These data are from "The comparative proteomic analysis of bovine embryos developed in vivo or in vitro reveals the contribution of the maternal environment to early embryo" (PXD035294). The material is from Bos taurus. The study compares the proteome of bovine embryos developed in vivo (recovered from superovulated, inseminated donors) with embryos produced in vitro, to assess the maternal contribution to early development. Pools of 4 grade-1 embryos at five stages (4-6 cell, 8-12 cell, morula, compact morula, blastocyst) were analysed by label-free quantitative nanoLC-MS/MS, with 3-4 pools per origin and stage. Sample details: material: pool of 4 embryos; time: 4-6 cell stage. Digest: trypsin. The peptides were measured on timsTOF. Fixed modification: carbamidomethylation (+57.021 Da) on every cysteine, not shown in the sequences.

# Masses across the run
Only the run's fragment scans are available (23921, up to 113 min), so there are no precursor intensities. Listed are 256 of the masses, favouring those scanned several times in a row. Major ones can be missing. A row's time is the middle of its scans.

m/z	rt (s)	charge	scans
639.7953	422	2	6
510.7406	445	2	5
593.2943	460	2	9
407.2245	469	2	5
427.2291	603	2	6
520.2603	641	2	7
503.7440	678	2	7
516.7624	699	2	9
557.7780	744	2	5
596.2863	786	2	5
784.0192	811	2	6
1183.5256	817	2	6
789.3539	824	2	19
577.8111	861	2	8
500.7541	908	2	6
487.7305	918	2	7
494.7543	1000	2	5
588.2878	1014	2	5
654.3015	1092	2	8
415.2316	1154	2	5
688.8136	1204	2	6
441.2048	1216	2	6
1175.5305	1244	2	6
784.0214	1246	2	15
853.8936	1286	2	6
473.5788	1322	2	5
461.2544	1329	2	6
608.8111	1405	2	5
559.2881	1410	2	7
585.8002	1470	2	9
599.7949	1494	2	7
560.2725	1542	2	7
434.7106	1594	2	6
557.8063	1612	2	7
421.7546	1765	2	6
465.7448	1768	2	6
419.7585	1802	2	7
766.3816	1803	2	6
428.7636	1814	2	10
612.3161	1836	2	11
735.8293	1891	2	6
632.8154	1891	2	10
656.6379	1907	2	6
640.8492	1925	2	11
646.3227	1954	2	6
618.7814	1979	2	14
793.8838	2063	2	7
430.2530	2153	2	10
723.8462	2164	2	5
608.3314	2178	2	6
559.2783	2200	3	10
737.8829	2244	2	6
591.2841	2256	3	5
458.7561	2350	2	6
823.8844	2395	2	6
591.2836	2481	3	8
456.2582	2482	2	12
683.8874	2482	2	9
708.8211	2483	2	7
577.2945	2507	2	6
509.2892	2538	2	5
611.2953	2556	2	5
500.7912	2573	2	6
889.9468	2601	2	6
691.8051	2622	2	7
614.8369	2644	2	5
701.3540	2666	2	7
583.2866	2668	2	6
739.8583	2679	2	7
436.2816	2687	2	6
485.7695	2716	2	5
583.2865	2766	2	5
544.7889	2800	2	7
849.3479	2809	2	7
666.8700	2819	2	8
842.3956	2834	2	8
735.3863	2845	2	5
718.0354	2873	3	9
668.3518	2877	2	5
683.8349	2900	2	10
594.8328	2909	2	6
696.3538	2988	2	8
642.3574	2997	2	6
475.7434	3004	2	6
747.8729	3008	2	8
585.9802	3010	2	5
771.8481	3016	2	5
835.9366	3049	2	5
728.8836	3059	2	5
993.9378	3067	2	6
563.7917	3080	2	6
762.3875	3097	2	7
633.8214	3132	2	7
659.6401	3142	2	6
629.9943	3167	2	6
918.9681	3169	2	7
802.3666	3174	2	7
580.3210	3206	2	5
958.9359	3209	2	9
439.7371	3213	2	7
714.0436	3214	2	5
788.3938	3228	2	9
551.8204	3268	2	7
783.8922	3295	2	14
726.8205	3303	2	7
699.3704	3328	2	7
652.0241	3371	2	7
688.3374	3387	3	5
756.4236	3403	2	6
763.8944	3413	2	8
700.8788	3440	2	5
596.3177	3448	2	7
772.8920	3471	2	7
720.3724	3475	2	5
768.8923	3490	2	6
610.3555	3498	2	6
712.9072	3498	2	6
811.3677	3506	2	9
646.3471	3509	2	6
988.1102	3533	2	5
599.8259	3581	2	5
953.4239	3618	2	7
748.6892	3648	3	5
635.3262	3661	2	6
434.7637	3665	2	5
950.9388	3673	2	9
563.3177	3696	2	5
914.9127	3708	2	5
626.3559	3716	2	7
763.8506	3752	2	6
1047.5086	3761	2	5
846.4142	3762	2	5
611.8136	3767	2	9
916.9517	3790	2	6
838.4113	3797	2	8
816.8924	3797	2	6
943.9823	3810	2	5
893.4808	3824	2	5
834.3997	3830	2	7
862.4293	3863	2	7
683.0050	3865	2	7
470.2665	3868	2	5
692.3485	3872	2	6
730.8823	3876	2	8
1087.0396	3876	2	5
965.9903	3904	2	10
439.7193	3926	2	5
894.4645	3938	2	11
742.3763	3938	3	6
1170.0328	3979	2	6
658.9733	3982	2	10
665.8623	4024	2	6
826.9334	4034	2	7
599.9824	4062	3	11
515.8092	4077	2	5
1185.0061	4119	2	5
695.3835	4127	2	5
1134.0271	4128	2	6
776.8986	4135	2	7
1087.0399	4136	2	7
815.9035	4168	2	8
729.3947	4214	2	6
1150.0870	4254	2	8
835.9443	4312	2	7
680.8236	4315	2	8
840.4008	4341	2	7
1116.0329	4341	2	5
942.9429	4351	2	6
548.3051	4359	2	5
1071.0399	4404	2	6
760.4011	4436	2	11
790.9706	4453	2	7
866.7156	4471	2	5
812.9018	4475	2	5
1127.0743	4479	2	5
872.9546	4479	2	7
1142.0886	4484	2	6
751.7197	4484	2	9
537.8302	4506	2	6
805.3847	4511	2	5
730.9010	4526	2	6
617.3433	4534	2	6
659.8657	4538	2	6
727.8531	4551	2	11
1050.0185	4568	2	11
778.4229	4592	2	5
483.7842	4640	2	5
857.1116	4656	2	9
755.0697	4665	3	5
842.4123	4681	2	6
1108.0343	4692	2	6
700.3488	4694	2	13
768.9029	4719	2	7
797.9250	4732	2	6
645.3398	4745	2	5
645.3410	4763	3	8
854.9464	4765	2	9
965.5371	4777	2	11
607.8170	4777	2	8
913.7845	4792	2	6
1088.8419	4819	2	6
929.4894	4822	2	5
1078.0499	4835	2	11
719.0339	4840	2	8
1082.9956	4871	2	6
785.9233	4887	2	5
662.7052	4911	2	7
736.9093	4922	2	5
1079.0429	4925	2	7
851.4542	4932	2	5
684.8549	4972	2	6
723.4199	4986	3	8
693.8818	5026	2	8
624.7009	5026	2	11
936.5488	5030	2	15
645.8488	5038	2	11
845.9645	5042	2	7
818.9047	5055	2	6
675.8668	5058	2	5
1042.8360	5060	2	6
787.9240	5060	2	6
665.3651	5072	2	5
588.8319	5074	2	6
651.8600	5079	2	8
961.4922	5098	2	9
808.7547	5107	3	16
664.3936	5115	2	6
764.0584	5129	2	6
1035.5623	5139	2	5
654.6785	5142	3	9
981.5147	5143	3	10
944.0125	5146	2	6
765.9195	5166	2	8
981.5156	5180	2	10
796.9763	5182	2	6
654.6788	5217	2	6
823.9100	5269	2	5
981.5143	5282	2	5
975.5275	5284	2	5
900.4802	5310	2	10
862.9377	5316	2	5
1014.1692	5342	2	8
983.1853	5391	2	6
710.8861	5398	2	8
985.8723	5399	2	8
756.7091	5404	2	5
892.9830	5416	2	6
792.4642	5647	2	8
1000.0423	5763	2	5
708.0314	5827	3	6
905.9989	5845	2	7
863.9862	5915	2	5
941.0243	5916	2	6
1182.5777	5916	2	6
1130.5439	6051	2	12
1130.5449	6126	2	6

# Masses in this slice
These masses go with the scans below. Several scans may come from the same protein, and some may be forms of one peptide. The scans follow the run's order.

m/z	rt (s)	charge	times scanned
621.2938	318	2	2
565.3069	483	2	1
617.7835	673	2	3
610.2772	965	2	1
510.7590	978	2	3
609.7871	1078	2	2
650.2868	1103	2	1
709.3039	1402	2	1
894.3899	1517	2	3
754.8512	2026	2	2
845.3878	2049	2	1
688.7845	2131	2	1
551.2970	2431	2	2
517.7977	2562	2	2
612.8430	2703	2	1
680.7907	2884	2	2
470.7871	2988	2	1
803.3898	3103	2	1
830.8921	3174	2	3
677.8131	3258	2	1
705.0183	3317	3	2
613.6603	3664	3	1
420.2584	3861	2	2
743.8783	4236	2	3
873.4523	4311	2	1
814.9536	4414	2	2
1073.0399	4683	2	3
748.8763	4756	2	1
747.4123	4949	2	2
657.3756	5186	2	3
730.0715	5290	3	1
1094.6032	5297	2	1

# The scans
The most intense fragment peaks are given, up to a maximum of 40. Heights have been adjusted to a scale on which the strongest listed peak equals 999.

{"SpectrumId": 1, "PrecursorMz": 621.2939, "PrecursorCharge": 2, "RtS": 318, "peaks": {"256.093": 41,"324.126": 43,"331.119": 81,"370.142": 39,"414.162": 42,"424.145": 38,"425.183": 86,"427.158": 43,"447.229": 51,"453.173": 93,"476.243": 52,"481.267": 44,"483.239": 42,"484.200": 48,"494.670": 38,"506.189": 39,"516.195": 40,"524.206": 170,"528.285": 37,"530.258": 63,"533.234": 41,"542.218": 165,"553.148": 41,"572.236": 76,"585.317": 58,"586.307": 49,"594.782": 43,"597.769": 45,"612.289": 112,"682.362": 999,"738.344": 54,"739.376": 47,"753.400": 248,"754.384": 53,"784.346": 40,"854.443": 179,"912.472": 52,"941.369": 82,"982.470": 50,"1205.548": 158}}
Top candidate: EGSGGTAPGQGAPR (prob. 0.90)
Peaks accounted for: 528.29: y5, 585.32: y6, 682.36: y7, 753.40: y8, 854.44: y9, 331.12: b4, 447.23: y10-H2O++, 476.24: y11-NH3++, 256.09: b3-H2O, 370.14: b5-H2O, 542.22: b7-H2O, 612.29: precursor-H2O++

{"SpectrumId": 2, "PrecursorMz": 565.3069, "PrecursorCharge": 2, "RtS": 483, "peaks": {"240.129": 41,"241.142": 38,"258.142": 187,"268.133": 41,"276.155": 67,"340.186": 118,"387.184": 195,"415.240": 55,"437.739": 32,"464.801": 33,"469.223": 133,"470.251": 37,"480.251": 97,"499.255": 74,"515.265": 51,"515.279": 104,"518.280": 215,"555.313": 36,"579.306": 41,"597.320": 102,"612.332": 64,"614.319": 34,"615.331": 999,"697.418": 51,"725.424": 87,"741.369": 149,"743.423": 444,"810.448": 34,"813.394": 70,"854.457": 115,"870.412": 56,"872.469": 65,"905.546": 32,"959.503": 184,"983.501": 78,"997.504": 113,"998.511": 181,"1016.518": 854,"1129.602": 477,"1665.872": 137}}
Top candidate: IGSEKPLEEK (prob. 0.99)
Peaks accounted for: 276.16: y2, 518.28: y4, 615.33: y5, 743.42: y6, 872.47: y7, 959.50: y8, 480.25: y8++, 1016.52: y9, 258.14: b3, 387.18: b4, 515.28: b5, 612.33: b6, 725.42: b7, 854.46: b8, 983.50: b9, 597.32: y5-H2O, 998.51: y9-H2O, 240.13: b3-H2O, 697.42: a7, 1129.60: precursor, 340.19: int. PLE, 469.22: int. PLEE

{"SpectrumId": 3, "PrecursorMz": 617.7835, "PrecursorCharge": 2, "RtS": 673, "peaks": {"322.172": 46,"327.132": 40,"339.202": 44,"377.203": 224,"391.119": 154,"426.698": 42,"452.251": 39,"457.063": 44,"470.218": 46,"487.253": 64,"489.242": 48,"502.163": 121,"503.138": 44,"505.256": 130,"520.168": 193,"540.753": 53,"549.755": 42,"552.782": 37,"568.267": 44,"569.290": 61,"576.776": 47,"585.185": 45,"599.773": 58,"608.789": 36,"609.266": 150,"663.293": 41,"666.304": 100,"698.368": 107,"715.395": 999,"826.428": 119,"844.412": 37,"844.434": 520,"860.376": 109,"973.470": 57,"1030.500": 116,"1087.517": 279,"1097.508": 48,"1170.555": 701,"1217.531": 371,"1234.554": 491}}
Top candidate: M(+15.99)GGEEPLQTEK (prob. 0.99)
Peaks accounted for: 377.20: y3, 505.26: y4, 715.40: y6, 844.43: y7, 973.47: y8, 487.25: y8++, 1030.50: y9, 1087.52: y10, 391.12: b4, 520.17: b5, 698.37: y6-NH3, 826.43: y7-H2O, 502.16: b5-H2O, 666.30: b7-CH4SO, 608.79: precursor-H2O++, 609.27: precursor-NH3++, 1234.55: precursor, 339.20: int. PLQ, 569.29: int. PLQTE

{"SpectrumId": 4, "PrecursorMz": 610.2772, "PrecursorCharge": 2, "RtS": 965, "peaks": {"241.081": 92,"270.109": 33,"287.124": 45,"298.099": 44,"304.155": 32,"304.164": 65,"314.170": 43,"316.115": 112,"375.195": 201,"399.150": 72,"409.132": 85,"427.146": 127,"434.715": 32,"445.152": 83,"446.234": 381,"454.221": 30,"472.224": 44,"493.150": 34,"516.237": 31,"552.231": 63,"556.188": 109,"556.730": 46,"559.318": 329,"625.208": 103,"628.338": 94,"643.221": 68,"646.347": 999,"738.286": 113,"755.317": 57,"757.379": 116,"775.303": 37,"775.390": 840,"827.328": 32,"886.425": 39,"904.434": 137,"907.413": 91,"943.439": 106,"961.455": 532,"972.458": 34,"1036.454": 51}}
Top candidate: EEGEESLAAER (prob. 0.99)
Peaks accounted for: 304.16: y2, 375.20: y3, 446.23: y4, 559.32: y5, 646.35: y6, 775.39: y7, 904.43: y8, 961.46: y9, 316.12: b3, 445.15: b4, 628.34: y6-H2O, 757.38: y7-H2O, 886.43: y8-H2O, 943.44: y9-H2O, 472.22: y9-H2O++, 241.08: b2-H2O, 298.10: b3-H2O, 427.15: b4-H2O, 556.19: b5-H2O, 643.22: b6-H2O, 827.33: b8-H2O
Likely interfering peptide: ALEQQVEEM(+15.99)K, charge 2, m/z 610.79; its peaks: 314.17: b3, 552.23: y4, 907.41: y7, 1036.45: y8

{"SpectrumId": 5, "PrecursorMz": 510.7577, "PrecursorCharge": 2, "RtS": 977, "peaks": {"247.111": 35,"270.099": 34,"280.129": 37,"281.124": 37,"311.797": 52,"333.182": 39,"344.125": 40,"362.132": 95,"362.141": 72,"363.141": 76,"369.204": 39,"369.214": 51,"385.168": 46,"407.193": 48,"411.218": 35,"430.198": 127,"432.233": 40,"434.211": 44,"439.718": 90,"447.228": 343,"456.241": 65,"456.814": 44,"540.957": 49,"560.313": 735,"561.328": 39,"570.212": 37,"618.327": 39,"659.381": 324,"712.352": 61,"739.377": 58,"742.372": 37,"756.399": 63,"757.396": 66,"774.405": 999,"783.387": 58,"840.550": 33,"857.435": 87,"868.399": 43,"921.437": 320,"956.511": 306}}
Top candidate: VM(+15.99)DVINSAR (prob. 0.99)
Peaks accounted for: 333.18: y3, 447.23: y4, 560.31: y5, 659.38: y6, 774.41: y7, 921.44: y8, 247.11: b2, 362.14: b3, 430.20: y4-NH3, 756.40: y7-H2O, 344.13: b3-H2O

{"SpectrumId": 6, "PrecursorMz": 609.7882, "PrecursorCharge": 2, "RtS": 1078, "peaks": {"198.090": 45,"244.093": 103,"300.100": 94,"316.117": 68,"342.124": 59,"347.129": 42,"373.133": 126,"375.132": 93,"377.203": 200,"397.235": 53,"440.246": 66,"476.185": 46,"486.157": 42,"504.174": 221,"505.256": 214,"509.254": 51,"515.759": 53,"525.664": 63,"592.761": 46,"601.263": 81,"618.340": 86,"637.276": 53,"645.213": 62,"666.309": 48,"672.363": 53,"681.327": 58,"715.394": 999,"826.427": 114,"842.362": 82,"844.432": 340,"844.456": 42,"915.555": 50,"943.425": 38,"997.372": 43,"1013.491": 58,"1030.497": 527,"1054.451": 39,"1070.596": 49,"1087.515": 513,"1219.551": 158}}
Against scan 3, this peptide measures about 15.99 Da lighter. Recurring here: scan 3's y3, y4, y6, y7, y9 and y10. Moved by the same mass: scan 3's b4 to 375.13, b5 to 504.17.
Top candidate: MGGEEPLQTEK (prob. 0.99)
Peaks accounted for: 377.20: y3, 505.26: y4, 618.34: y5, 715.39: y6, 844.43: y7, 1030.50: y9, 515.76: y9++, 1087.52: y10, 375.13: b4, 504.17: b5, 842.36: b8, 943.43: b9, 826.43: y7-H2O, 1013.49: y9-NH3, 486.16: b5-H2O, 1054.45: b10-H2O, 601.26: precursor-NH3++, 244.09: int. GGE, 373.13: int. GGEE, 440.25: int. PLQT

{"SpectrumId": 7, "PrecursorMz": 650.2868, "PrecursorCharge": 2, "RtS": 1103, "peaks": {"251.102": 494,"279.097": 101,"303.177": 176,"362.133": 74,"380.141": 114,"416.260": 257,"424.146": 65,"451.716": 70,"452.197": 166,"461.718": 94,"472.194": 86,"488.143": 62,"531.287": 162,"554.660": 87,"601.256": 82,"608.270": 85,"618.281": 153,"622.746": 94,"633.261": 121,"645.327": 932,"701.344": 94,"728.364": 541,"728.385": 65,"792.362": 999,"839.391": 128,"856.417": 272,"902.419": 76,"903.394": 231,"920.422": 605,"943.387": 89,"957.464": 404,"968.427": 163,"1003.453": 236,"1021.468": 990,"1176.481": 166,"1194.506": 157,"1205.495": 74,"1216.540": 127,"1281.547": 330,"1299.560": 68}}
Top candidate: DYTQM(+15.99)NDLQR (prob. 0.99)
Peaks accounted for: 303.18: y2, 416.26: y3, 531.29: y4, 645.33: y5, 792.36: y6, 920.42: y7, 1021.47: y8, 279.10: b2, 380.14: b3, 728.36: y6-CH4SO, 902.42: y7-H2O, 903.39: y7-NH3, 452.20: y7-NH3++, 1003.45: y8-H2O, 362.13: b3-H2O, 251.10: a2, 618.28: precursor-CH4SO++, 1299.56: precursor

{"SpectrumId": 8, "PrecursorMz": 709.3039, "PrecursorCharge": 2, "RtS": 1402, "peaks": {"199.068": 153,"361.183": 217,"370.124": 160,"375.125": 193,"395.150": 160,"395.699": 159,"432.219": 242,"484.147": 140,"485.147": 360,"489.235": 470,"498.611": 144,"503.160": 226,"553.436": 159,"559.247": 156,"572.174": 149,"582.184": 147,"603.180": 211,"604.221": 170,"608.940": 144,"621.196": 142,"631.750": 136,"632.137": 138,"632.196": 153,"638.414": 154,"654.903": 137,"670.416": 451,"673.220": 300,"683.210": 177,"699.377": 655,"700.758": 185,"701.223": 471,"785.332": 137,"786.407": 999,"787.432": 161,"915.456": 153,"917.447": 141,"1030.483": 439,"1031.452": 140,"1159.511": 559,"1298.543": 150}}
Top candidate: EEEDESPLGAEGR (prob. 0.99)
Peaks accounted for: 361.18: y3, 432.22: y4, 489.24: y5, 699.38: y7, 786.41: y8, 915.46: y9, 1030.48: y10, 1159.51: y11, 503.16: b4, 632.20: b5, 370.12: b3-H2O, 485.15: b4-H2O, 701.22: b6-H2O

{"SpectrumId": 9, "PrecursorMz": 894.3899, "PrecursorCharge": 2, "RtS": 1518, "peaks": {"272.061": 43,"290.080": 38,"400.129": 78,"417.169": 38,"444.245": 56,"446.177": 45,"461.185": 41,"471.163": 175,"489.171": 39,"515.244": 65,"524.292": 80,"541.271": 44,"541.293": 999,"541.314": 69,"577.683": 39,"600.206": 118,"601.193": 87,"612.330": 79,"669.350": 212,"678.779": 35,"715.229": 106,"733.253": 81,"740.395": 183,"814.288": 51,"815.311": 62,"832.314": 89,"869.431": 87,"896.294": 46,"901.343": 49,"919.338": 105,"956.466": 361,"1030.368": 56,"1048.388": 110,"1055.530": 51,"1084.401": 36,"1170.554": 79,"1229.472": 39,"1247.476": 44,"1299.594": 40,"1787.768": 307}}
Top candidate: ECQAEDVSEAGAPPEAK (prob. 0.99)
Peaks accounted for: 444.25: y4, 541.29: y5, 612.33: y6, 669.35: y7, 740.40: y8, 869.43: y9, 956.47: y10, 1055.53: y11, 1170.55: y12, 1299.59: y13, 290.08: b2, 489.17: b4, 733.25: b6, 832.31: b7, 919.34: b8, 1048.39: b9, 1247.48: b12, 400.13: b3-H2O, 471.16: b4-H2O, 600.21: b5-H2O, 601.19: b5-NH3, 715.23: b6-H2O, 814.29: b7-H2O, 901.34: b8-H2O, 1030.37: b9-H2O, 1229.47: b12-H2O, 1787.77: precursor

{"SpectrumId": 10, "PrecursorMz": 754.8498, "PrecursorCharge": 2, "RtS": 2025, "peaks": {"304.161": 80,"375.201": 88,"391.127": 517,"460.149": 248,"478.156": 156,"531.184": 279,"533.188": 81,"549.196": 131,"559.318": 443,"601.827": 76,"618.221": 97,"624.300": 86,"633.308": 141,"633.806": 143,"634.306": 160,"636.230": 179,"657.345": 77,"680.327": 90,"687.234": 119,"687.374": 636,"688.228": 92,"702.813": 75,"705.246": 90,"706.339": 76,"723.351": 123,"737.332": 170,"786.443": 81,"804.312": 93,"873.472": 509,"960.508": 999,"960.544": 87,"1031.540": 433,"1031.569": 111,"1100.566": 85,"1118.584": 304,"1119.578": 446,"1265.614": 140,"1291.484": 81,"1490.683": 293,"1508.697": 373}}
Top candidate: DQM(+15.99)SASSVQALAER (prob. 0.99)
Peaks accounted for: 304.16: y2, 375.20: y3, 559.32: y5, 687.37: y6, 786.44: y7, 873.47: y8, 960.51: y9, 1031.54: y10, 1118.58: y11, 1265.61: y12, 633.31: y12++, 391.13: b3, 478.16: b4, 549.20: b5, 636.23: b6, 1100.57: y11-H2O, 624.30: y12-H2O++, 460.15: b4-H2O, 531.18: b5-H2O, 618.22: b6-H2O, 705.25: b7-H2O, 804.31: b8-H2O, 1508.70: precursor, 633.81: y12++ isotope, 634.31: y12++ 2nd isotope

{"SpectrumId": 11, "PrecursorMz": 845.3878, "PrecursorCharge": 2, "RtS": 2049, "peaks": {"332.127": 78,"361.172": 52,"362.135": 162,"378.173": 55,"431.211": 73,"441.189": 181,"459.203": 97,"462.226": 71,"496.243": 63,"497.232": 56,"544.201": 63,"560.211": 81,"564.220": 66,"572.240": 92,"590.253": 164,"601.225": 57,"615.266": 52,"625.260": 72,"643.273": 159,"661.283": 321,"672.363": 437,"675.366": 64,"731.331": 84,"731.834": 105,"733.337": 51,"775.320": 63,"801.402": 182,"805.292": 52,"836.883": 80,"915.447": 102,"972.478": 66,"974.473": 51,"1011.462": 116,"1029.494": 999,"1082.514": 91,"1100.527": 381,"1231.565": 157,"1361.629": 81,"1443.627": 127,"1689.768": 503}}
Top candidate: VETEMAGGNEPLSAER (prob. 0.99)
Peaks accounted for: 462.23: y4, 672.36: y6, 801.40: y7, 915.45: y8, 972.48: y9, 1029.49: y10, 1100.53: y11, 1231.57: y12, 731.33: y14++, 459.20: b4, 590.25: b5, 661.28: b6, 775.32: b8, 1011.46: y10-H2O, 1082.51: y11-H2O, 1443.63: y14-H2O, 441.19: b4-H2O, 572.24: b5-H2O, 643.27: b6-H2O, 431.21: a4, 836.88: precursor-NH3++, 1689.77: precursor, 332.13: int. EMA, 362.14: int. TEM, 731.83: y14++ isotope

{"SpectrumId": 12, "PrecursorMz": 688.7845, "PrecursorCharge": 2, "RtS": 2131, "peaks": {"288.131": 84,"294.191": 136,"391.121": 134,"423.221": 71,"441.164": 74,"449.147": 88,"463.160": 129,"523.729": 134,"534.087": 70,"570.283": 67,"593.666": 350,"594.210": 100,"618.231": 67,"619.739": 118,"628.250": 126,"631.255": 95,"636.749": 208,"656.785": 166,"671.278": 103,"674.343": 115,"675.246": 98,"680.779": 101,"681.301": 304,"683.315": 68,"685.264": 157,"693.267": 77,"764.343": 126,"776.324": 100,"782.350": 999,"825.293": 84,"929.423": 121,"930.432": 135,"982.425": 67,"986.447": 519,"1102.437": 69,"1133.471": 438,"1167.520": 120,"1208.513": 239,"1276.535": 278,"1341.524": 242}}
Top candidate: NEM(+15.99)GFTEEEFK (prob. 0.99)
Peaks accounted for: 423.22: y3, 681.30: y5, 782.35: y6, 929.42: y7, 986.45: y8, 1133.47: y9, 391.12: b3, 825.29: b7, 764.34: y6-H2O, 656.79: precursor-CH4SO++, 930.43: y7 isotope

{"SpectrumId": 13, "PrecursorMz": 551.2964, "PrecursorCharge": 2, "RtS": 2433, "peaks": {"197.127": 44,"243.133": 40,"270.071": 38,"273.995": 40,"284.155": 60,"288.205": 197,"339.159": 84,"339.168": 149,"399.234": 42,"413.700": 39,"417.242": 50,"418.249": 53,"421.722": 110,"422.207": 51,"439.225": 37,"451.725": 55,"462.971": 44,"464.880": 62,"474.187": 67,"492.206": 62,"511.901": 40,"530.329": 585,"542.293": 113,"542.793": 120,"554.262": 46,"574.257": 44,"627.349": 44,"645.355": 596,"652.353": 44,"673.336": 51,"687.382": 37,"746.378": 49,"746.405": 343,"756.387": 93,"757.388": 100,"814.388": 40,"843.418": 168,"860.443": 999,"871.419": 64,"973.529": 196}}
Top candidate: QLNTDLELR (prob. 0.99)
Peaks accounted for: 288.21: y2, 417.24: y3, 530.33: y4, 645.36: y5, 746.41: y6, 860.44: y7, 973.53: y8, 814.39: b7, 399.23: y3-H2O, 627.35: y5-H2O, 843.42: y7-NH3, 421.72: y7-H2O++, 422.21: y7-NH3++, 339.17: b3-NH3, 439.23: b4-H2O, 554.26: b5-H2O, 542.29: precursor-H2O++, 542.79: precursor-NH3++, 243.13: int. LE

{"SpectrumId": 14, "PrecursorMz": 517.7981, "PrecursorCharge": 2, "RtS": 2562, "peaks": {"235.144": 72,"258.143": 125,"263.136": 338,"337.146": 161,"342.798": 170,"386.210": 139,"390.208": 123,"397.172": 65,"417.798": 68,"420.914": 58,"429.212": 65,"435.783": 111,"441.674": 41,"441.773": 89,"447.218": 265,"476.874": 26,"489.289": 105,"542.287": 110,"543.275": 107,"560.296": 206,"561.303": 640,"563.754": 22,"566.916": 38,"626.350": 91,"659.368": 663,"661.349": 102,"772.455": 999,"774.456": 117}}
Top candidate: VYLVLGDQK (prob. 0.99)
Peaks accounted for: 447.22: y4, 560.30: y5, 659.37: y6, 772.46: y7, 263.14: b2, 258.14: y2-NH3, 429.21: y4-H2O, 542.29: y5-H2O, 543.28: y5-NH3, 235.14: a2

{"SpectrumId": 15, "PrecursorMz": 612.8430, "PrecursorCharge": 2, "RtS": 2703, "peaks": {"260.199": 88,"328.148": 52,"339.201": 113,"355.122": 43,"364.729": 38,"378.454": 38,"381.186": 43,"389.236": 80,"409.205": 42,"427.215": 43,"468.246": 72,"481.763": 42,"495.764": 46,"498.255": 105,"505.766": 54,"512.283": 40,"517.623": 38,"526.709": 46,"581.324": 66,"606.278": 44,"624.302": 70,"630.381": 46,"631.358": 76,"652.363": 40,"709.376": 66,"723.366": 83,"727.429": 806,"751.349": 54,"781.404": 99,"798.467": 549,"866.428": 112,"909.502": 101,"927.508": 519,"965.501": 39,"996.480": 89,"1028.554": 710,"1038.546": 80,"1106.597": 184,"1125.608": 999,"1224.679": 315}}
Top candidate: VPTEAPQLELK (prob. 0.99)
Peaks accounted for: 260.20: y2, 389.24: y3, 630.38: y5, 727.43: y6, 798.47: y7, 927.51: y8, 1028.55: y9, 1125.61: y10, 427.22: b4, 498.26: b5, 723.37: b7, 965.50: b9, 909.50: y8-H2O, 409.21: b4-H2O, 1224.68: precursor, 328.15: int. PTE, 339.20: int. PQL, 468.25: int. PQLE, 581.32: int. PQLEL

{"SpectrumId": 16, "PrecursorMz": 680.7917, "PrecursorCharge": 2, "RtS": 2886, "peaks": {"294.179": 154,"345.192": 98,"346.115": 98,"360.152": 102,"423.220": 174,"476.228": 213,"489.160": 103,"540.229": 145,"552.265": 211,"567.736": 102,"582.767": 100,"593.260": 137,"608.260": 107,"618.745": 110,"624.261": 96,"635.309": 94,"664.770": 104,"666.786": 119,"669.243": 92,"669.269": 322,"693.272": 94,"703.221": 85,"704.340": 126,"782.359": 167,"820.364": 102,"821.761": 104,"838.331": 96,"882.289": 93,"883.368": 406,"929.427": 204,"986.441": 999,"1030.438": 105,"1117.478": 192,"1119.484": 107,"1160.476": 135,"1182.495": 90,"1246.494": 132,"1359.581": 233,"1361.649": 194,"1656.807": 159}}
Relative to scan 12, this peptide measures about 15.99 Da lighter. The peaks in common include scan 12's y3, y6, y7 and y8. Shifted by that mass: scan 12's y9 to 1117.48.
Top candidate: NEMGFTEEEFK (prob. 0.99)
Peaks accounted for: 294.18: y2, 423.22: y3, 552.27: y4, 782.36: y6, 929.43: y7, 986.44: y8, 1117.48: y9

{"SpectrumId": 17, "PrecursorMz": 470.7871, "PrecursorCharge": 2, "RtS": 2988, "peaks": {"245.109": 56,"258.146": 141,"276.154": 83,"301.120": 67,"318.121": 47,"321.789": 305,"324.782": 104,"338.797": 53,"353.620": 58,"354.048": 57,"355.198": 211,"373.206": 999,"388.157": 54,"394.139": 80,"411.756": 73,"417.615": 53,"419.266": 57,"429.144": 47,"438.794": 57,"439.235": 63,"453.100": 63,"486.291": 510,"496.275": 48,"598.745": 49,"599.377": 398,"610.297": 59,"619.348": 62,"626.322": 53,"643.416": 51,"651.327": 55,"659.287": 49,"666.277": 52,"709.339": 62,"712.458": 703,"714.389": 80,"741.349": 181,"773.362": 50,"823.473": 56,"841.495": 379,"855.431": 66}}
Top candidate: VELLLPEK (prob. 0.99)
Peaks accounted for: 276.15: y2, 373.21: y3, 486.29: y4, 599.38: y5, 712.46: y6, 841.50: y7, 258.15: y2-H2O, 355.20: y3-H2O

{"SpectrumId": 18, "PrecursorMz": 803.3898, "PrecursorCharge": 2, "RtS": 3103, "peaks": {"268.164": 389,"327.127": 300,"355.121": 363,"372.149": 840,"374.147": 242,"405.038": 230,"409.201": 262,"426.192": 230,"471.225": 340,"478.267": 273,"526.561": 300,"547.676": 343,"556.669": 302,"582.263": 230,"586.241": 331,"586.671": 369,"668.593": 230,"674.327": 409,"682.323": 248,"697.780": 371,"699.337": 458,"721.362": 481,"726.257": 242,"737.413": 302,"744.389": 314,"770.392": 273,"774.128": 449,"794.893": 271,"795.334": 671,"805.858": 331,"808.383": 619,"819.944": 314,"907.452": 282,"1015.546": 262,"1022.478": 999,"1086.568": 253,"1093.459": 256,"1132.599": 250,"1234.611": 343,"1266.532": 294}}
Top candidate: QDQVLDVSGADM(+15.99)LAK (prob. 0.99)
Peaks accounted for: 478.27: y4, 808.38: y8, 907.45: y9, 1022.48: y10, 372.15: b3, 744.39: y8-CH4SO, 355.12: b3-NH3

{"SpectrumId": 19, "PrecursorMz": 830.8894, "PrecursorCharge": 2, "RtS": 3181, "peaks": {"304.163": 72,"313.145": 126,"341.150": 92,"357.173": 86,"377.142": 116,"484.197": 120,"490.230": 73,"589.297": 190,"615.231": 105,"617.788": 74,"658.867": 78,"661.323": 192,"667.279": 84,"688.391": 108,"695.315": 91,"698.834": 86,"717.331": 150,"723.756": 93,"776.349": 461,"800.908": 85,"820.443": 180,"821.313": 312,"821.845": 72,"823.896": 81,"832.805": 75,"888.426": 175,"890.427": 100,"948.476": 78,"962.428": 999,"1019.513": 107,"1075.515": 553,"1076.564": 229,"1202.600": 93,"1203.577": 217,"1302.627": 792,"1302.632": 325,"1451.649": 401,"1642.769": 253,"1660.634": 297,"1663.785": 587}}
Top candidate: AGTEPEGAEMSLALER (prob. 0.90)
Peaks accounted for: 304.16: y2, 688.39: y6, 948.48: y8, 1019.51: y9, 1302.63: y12, 341.15: b4-H2O

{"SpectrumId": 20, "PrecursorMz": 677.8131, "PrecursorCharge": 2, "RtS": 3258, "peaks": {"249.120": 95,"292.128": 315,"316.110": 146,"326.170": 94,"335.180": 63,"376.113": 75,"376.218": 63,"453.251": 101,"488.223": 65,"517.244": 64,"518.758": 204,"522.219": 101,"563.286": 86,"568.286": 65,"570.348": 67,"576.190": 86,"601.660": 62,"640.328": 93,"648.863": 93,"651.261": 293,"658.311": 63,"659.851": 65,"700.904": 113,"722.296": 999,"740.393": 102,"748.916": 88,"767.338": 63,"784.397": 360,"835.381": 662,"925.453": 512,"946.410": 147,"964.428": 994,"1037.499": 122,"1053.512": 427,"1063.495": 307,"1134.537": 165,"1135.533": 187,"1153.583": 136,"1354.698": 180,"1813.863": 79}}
Top candidate: GYAVELAEDMEK (prob. 0.99)
Peaks accounted for: 522.22: y4, 651.26: y5, 722.30: y6, 835.38: y7, 964.43: y8, 1063.50: y9, 1134.54: y10, 292.13: b3, 946.41: y8-H2O, 316.11: int. AED, 376.11: int. EDM, 1135.53: y10 isotope

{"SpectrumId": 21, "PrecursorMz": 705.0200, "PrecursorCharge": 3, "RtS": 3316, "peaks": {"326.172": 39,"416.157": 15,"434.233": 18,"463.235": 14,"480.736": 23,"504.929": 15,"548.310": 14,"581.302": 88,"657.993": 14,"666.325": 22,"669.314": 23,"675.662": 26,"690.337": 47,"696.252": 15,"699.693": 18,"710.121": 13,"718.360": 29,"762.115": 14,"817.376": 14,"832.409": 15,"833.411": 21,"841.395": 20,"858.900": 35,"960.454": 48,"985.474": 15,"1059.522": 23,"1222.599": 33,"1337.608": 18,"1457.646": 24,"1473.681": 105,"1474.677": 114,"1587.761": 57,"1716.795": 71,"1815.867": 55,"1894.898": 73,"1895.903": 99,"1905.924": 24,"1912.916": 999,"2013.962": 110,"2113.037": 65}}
Top candidate: VTPVELHDYVQNHFTSAR (prob. 0.99)
Peaks accounted for: 434.23: y4, 581.30: y5, 718.36: y6, 832.41: y7, 960.45: y8, 480.74: y8++, 1059.52: y9, 1222.60: y10, 1337.61: y11, 669.31: y11++, 1474.68: y12, 1587.76: y13, 1716.80: y14, 858.90: y14++, 1815.87: y15, 1912.92: y16, 2013.96: y17, 1457.65: y12-NH3, 1894.90: y16-H2O, 1895.90: y16-NH3, 2113.04: precursor, 326.17: int. PVE, 416.16: int. HDY

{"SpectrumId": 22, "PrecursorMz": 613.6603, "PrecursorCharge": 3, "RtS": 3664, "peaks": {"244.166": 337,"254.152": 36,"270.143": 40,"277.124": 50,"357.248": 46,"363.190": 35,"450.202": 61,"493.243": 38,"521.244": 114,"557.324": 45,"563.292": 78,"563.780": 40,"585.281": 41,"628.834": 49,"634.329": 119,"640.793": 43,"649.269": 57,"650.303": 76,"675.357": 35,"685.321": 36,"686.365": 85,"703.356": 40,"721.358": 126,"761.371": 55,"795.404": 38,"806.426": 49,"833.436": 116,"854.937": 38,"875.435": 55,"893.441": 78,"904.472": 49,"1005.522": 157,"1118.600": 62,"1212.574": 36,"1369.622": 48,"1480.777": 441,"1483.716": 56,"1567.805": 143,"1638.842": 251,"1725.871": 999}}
Top candidate: ISASPQHLTAFEEAIPK (prob. 0.99)
Peaks accounted for: 244.17: y2, 357.25: y3, 557.32: y5, 686.37: y6, 833.44: y7, 904.47: y8, 1005.52: y9, 1118.60: y10, 1480.78: y13, 1567.81: y14, 1638.84: y15, 1725.87: y16, 721.36: b7, 854.94: y16-NH3++, 254.15: b3-H2O, 703.36: b7-H2O

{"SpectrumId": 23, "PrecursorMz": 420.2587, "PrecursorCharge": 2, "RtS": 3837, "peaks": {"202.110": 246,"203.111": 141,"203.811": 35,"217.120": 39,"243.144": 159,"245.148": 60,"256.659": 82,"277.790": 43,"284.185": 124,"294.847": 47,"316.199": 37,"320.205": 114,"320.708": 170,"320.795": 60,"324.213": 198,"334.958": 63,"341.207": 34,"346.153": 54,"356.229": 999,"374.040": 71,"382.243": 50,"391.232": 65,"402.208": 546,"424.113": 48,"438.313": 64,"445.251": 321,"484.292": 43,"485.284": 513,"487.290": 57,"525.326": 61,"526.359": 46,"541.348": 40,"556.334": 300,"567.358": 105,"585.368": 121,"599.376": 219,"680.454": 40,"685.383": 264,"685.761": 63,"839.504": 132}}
Top candidate: NKLSHIK (prob. 0.50)
Peaks accounted for: 484.29: y4, 243.14: b2, 356.23: b3

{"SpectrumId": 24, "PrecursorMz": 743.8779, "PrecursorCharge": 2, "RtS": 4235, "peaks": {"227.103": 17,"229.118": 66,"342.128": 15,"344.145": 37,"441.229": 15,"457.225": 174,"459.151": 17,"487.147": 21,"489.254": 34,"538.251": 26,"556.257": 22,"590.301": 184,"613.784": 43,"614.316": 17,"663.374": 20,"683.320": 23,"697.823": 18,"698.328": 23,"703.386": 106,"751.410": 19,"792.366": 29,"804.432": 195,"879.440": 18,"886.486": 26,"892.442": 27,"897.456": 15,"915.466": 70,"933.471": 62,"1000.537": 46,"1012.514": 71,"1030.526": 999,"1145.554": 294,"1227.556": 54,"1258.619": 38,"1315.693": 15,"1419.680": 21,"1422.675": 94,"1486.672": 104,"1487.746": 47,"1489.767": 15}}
Top candidate: LDIDPETITWQR (prob. 0.99)
Peaks accounted for: 489.25: y3, 590.30: y4, 703.39: y5, 804.43: y6, 933.47: y7, 1030.53: y8, 1145.55: y9, 1258.62: y10, 229.12: b2, 457.23: b4, 683.32: b6, 897.46: b8, 915.47: y7-H2O, 1012.51: y8-H2O, 879.44: b8-H2O, 227.10: int. PE, 342.13: int. DPE, 344.15: int. DID, 441.23: int. PETI

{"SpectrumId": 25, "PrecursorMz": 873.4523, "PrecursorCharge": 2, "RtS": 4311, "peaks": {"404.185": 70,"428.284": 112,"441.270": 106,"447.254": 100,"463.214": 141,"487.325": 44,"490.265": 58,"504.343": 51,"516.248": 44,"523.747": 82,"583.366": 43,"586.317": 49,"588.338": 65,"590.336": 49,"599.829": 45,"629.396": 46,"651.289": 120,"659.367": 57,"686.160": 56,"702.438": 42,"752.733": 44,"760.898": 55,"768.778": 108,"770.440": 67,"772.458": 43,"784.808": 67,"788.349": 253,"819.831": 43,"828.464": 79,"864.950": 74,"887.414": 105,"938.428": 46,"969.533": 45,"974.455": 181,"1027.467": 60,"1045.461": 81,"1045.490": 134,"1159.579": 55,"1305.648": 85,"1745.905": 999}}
Top candidate: LLVDFLASVHSTDNSK (prob. 0.99)
Peaks accounted for: 463.21: y4, 651.29: y6, 788.35: y7, 887.41: y8, 974.46: y9, 1045.49: y10, 1305.65: y12, 441.27: b4, 588.34: b5, 772.46: b7, 1027.47: y10-H2O, 864.95: precursor-NH3++, 1745.91: precursor

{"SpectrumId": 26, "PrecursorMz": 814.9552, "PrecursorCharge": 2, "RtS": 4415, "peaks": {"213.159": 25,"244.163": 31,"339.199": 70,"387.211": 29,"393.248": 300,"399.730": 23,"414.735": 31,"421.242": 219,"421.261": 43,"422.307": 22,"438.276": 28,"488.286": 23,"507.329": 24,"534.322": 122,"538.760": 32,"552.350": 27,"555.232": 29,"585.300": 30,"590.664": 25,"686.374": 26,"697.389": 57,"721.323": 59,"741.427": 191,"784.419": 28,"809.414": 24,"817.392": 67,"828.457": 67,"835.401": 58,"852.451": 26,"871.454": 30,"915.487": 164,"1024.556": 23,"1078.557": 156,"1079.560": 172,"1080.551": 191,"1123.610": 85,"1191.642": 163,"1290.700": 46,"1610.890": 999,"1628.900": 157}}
Top candidate: QPLVIYSSPGVMLPK (prob. 0.99)
Peaks accounted for: 244.16: y2, 488.29: y4, 741.43: y7, 828.46: y8, 414.74: y8++, 915.49: y9, 1078.56: y10, 1191.64: y11, 1290.70: y12, 339.20: b3, 421.24: b4-NH3, 534.32: b5-NH3, 697.39: b6-NH3, 784.42: b7-NH3, 871.45: b8-NH3, 1123.61: b11-H2O, 1628.90: precursor, 1079.56: y10 isotope

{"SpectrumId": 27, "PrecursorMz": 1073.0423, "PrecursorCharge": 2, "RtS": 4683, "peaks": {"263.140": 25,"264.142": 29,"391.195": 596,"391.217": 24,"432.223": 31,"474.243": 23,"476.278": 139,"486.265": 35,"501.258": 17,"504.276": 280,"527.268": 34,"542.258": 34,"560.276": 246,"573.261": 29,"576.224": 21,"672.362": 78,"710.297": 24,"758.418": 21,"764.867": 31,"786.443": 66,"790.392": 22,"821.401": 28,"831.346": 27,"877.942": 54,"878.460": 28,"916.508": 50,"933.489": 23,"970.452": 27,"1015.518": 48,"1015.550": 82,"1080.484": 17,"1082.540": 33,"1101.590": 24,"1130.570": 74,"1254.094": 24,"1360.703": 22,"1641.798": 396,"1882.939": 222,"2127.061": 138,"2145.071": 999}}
Top candidate: YVQLPADEVDTQLLQDAAR (prob. 0.99)
Peaks accounted for: 432.22: y4, 560.28: y5, 786.44: y7, 1015.55: y9, 1130.57: y10, 1641.80: y15, 821.40: y15++, 877.94: y16++, 1882.94: y17, 263.14: b2, 391.20: b3, 504.28: b4, 672.36: b6, 1015.52: b9, 542.26: y5-H2O, 486.27: b4-H2O, 2145.07: precursor

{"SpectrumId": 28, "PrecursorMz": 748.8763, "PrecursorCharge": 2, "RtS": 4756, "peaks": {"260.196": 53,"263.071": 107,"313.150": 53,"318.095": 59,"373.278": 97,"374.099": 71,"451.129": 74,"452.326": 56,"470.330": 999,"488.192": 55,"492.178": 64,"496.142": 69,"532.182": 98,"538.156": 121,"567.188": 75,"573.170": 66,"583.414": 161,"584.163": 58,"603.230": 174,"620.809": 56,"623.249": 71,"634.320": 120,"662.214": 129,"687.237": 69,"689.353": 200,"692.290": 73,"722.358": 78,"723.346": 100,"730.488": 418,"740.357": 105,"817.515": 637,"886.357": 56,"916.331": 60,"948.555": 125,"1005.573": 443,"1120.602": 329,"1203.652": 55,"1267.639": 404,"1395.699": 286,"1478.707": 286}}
Top candidate: TQM(+15.99)DGMSFLPILK (prob. 0.99)
Peaks accounted for: 260.20: y2, 373.28: y3, 470.33: y4, 583.41: y5, 730.49: y6, 817.52: y7, 948.56: y8, 1005.57: y9, 1120.60: y10, 1267.64: y11, 634.32: y11++, 1395.70: y12, 492.18: b4, 689.35: y12-H2O++, 313.15: b3-CH4SO, 662.21: b6-H2O, 740.36: precursor-NH3++, 263.07: int. M(+15.99)D, 451.13: int. M(+15.99)DGM

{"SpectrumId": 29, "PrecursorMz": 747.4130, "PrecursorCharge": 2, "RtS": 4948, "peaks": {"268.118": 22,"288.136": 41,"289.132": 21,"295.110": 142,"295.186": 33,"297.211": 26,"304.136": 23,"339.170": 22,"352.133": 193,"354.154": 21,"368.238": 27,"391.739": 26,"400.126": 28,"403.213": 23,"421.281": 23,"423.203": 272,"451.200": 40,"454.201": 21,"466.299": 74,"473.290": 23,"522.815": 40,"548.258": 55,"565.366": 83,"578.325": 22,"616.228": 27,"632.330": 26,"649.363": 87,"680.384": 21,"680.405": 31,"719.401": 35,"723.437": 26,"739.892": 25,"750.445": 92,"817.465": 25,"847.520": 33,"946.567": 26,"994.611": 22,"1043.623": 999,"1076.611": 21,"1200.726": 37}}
Top candidate: M(+15.99)FGVPVVVAVNAFK (prob. 0.99)
Peaks accounted for: 578.33: y5, 649.36: y6, 847.52: y8, 946.57: y9, 1043.62: y10, 295.11: b2, 352.13: b3, 451.20: b4, 548.26: b5, 632.33: y6-NH3, 288.14: b3-CH4SO, 423.20: a4, 466.30: int. PVVVA, 565.37: int. PVVVAV

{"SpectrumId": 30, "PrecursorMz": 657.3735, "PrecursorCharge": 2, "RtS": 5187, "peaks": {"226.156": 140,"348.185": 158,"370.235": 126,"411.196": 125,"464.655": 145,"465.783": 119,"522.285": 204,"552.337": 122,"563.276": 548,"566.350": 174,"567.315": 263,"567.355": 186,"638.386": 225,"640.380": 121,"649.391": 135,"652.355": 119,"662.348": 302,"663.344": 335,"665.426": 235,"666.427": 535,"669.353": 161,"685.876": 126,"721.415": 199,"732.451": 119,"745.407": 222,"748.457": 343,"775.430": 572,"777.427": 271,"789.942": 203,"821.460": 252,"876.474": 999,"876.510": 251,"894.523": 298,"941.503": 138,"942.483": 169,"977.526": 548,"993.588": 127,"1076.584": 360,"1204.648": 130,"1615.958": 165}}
Top candidate: no confident match

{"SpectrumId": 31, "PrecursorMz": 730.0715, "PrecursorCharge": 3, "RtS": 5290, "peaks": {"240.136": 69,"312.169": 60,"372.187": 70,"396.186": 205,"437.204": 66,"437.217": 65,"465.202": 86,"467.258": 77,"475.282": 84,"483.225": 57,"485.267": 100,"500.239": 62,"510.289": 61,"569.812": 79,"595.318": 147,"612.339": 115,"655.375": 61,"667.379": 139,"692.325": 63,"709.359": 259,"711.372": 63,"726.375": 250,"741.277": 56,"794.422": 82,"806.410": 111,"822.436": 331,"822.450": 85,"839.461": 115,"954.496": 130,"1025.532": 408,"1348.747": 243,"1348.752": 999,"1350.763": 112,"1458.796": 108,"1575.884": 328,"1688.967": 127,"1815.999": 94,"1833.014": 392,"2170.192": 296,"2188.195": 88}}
Top candidate: QGGLGSINIPLLADLNHQISK (prob. 0.99)
Peaks accounted for: 475.28: y4, 612.34: y5, 726.38: y6, 839.46: y7, 954.50: y8, 1025.53: y9, 569.81: y10++, 1348.75: y12, 1575.88: y14, 1688.97: y15, 1833.01: y17, 500.24: b6, 1816.00: y17-NH3, 396.19: b5-NH3, 483.23: b6-NH3, 595.32: b7-H2O, 709.36: b8-H2O, 822.45: b9-H2O, 2188.20: precursor, 372.19: int. GSIN, 510.29: int. PLLAD

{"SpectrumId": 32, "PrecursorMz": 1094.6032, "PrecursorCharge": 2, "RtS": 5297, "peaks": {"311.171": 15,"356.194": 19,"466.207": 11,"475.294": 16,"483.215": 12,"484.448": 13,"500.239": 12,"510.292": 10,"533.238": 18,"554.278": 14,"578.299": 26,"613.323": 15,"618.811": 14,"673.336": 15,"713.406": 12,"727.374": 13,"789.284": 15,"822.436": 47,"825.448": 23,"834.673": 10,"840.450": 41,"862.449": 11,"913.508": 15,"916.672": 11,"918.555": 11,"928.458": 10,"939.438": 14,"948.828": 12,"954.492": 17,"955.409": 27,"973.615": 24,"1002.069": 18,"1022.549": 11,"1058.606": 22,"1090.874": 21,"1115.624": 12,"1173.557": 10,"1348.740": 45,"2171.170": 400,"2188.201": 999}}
Same neutral mass as scan 31, at another charge and at about the same time. The peaks in common include that scan's b6, y4, y8 and y12.
Top candidate: QGGLGSINIPLLADLNHQISK (prob. 0.90)
Peaks accounted for: 475.29: y4, 954.49: y8, 1348.74: y12, 1002.07: y19++, 356.19: b4, 500.24: b6, 613.32: b7, 727.37: b8, 840.45: b9, 483.22: b6-NH3, 822.44: b9-H2O, 2188.20: precursor

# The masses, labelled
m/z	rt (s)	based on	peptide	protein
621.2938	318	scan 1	EGSGGTAPGQGAPR	PALM3
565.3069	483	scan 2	IGSEKPLEEK	PALM3
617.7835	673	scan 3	M(+15.99)GGEEPLQTEK	PALM3
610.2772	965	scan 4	EEGEESLAAER	PALM3
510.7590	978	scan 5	VM(+15.99)DVINSAR	PGS1
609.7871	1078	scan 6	MGGEEPLQTEK	PALM3
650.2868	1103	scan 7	DYTQM(+15.99)NDLQR	GPX1
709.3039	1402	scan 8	EEEDESPLGAEGR	PALM3
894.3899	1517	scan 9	ECQAEDVSEAGAPPEAK	PALM3
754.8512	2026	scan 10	DQM(+15.99)SASSVQALAER	STX6
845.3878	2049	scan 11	VETEMAGGNEPLSAER	PALM3
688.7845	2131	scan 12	NEM(+15.99)GFTEEEFK	ADA
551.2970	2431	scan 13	QLNTDLELR	EEA1
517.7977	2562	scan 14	VYLVLGDQK	ICAM1
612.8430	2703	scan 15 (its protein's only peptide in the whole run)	VPTEAPQLELK	BROX (rests on one peptide)
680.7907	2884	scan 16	NEMGFTEEEFK	ADA
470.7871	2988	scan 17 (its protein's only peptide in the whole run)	VELLLPEK	MPC2 (rests on one peptide)
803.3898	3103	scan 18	QDQVLDVSGADM(+15.99)LAK	ABHD6
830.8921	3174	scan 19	AGTEPEGAEMSLALER	PALM3
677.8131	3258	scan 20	GYAVELAEDMEK	TDRKH
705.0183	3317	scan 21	VTPVELHDYVQNHFTSAR	UQCRC2
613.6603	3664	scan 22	ISASPQHLTAFEEAIPK	DNPEP
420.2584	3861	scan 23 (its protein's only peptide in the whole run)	NKLSHIK (only a guess)	MARVELD2, if the peptide is right (rests on one peptide)
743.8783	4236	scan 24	LDIDPETITWQR	MTHFD1
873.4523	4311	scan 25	LLVDFLASVHSTDNSK	ABHD6
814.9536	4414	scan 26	QPLVIYSSPGVMLPK	CRAT
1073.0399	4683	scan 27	YVQLPADEVDTQLLQDAAR	LSM2
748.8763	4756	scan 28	TQM(+15.99)DGMSFLPILK	GNS
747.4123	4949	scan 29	M(+15.99)FGVPVVVAVNAFK	MTHFD1
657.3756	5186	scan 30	not assigned	-
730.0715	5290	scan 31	QGGLGSINIPLLADLNHQISK	PRDX4
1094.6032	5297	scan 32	QGGLGSINIPLLADLNHQISK	PRDX4

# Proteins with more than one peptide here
- Scans 1, 2, 3, 4, 6, 8, 9, 11 and 19: 8 peptides of Paralemmin 3 (PALM3, A0A3Q1LZW1). These scans cover residues 326-339, 385-397, 425-440, 457-472, 513-533, 612-622 and 638-654 of its 762 residues.
- Scans 18 and 25: 2 peptides of Monoacylglycerol lipase ABHD6 (ABHD6, Q1LZ86). These scans cover residues 277-291 and 319-334 of its 337 residues.
- Scans 24 and 29: 2 peptides of C-1-tetrahydrofolate synthase, cytoplasmic (MTHFD1, A4FUD0). These scans cover residues 521-532 and 747-760 of its 935 residues.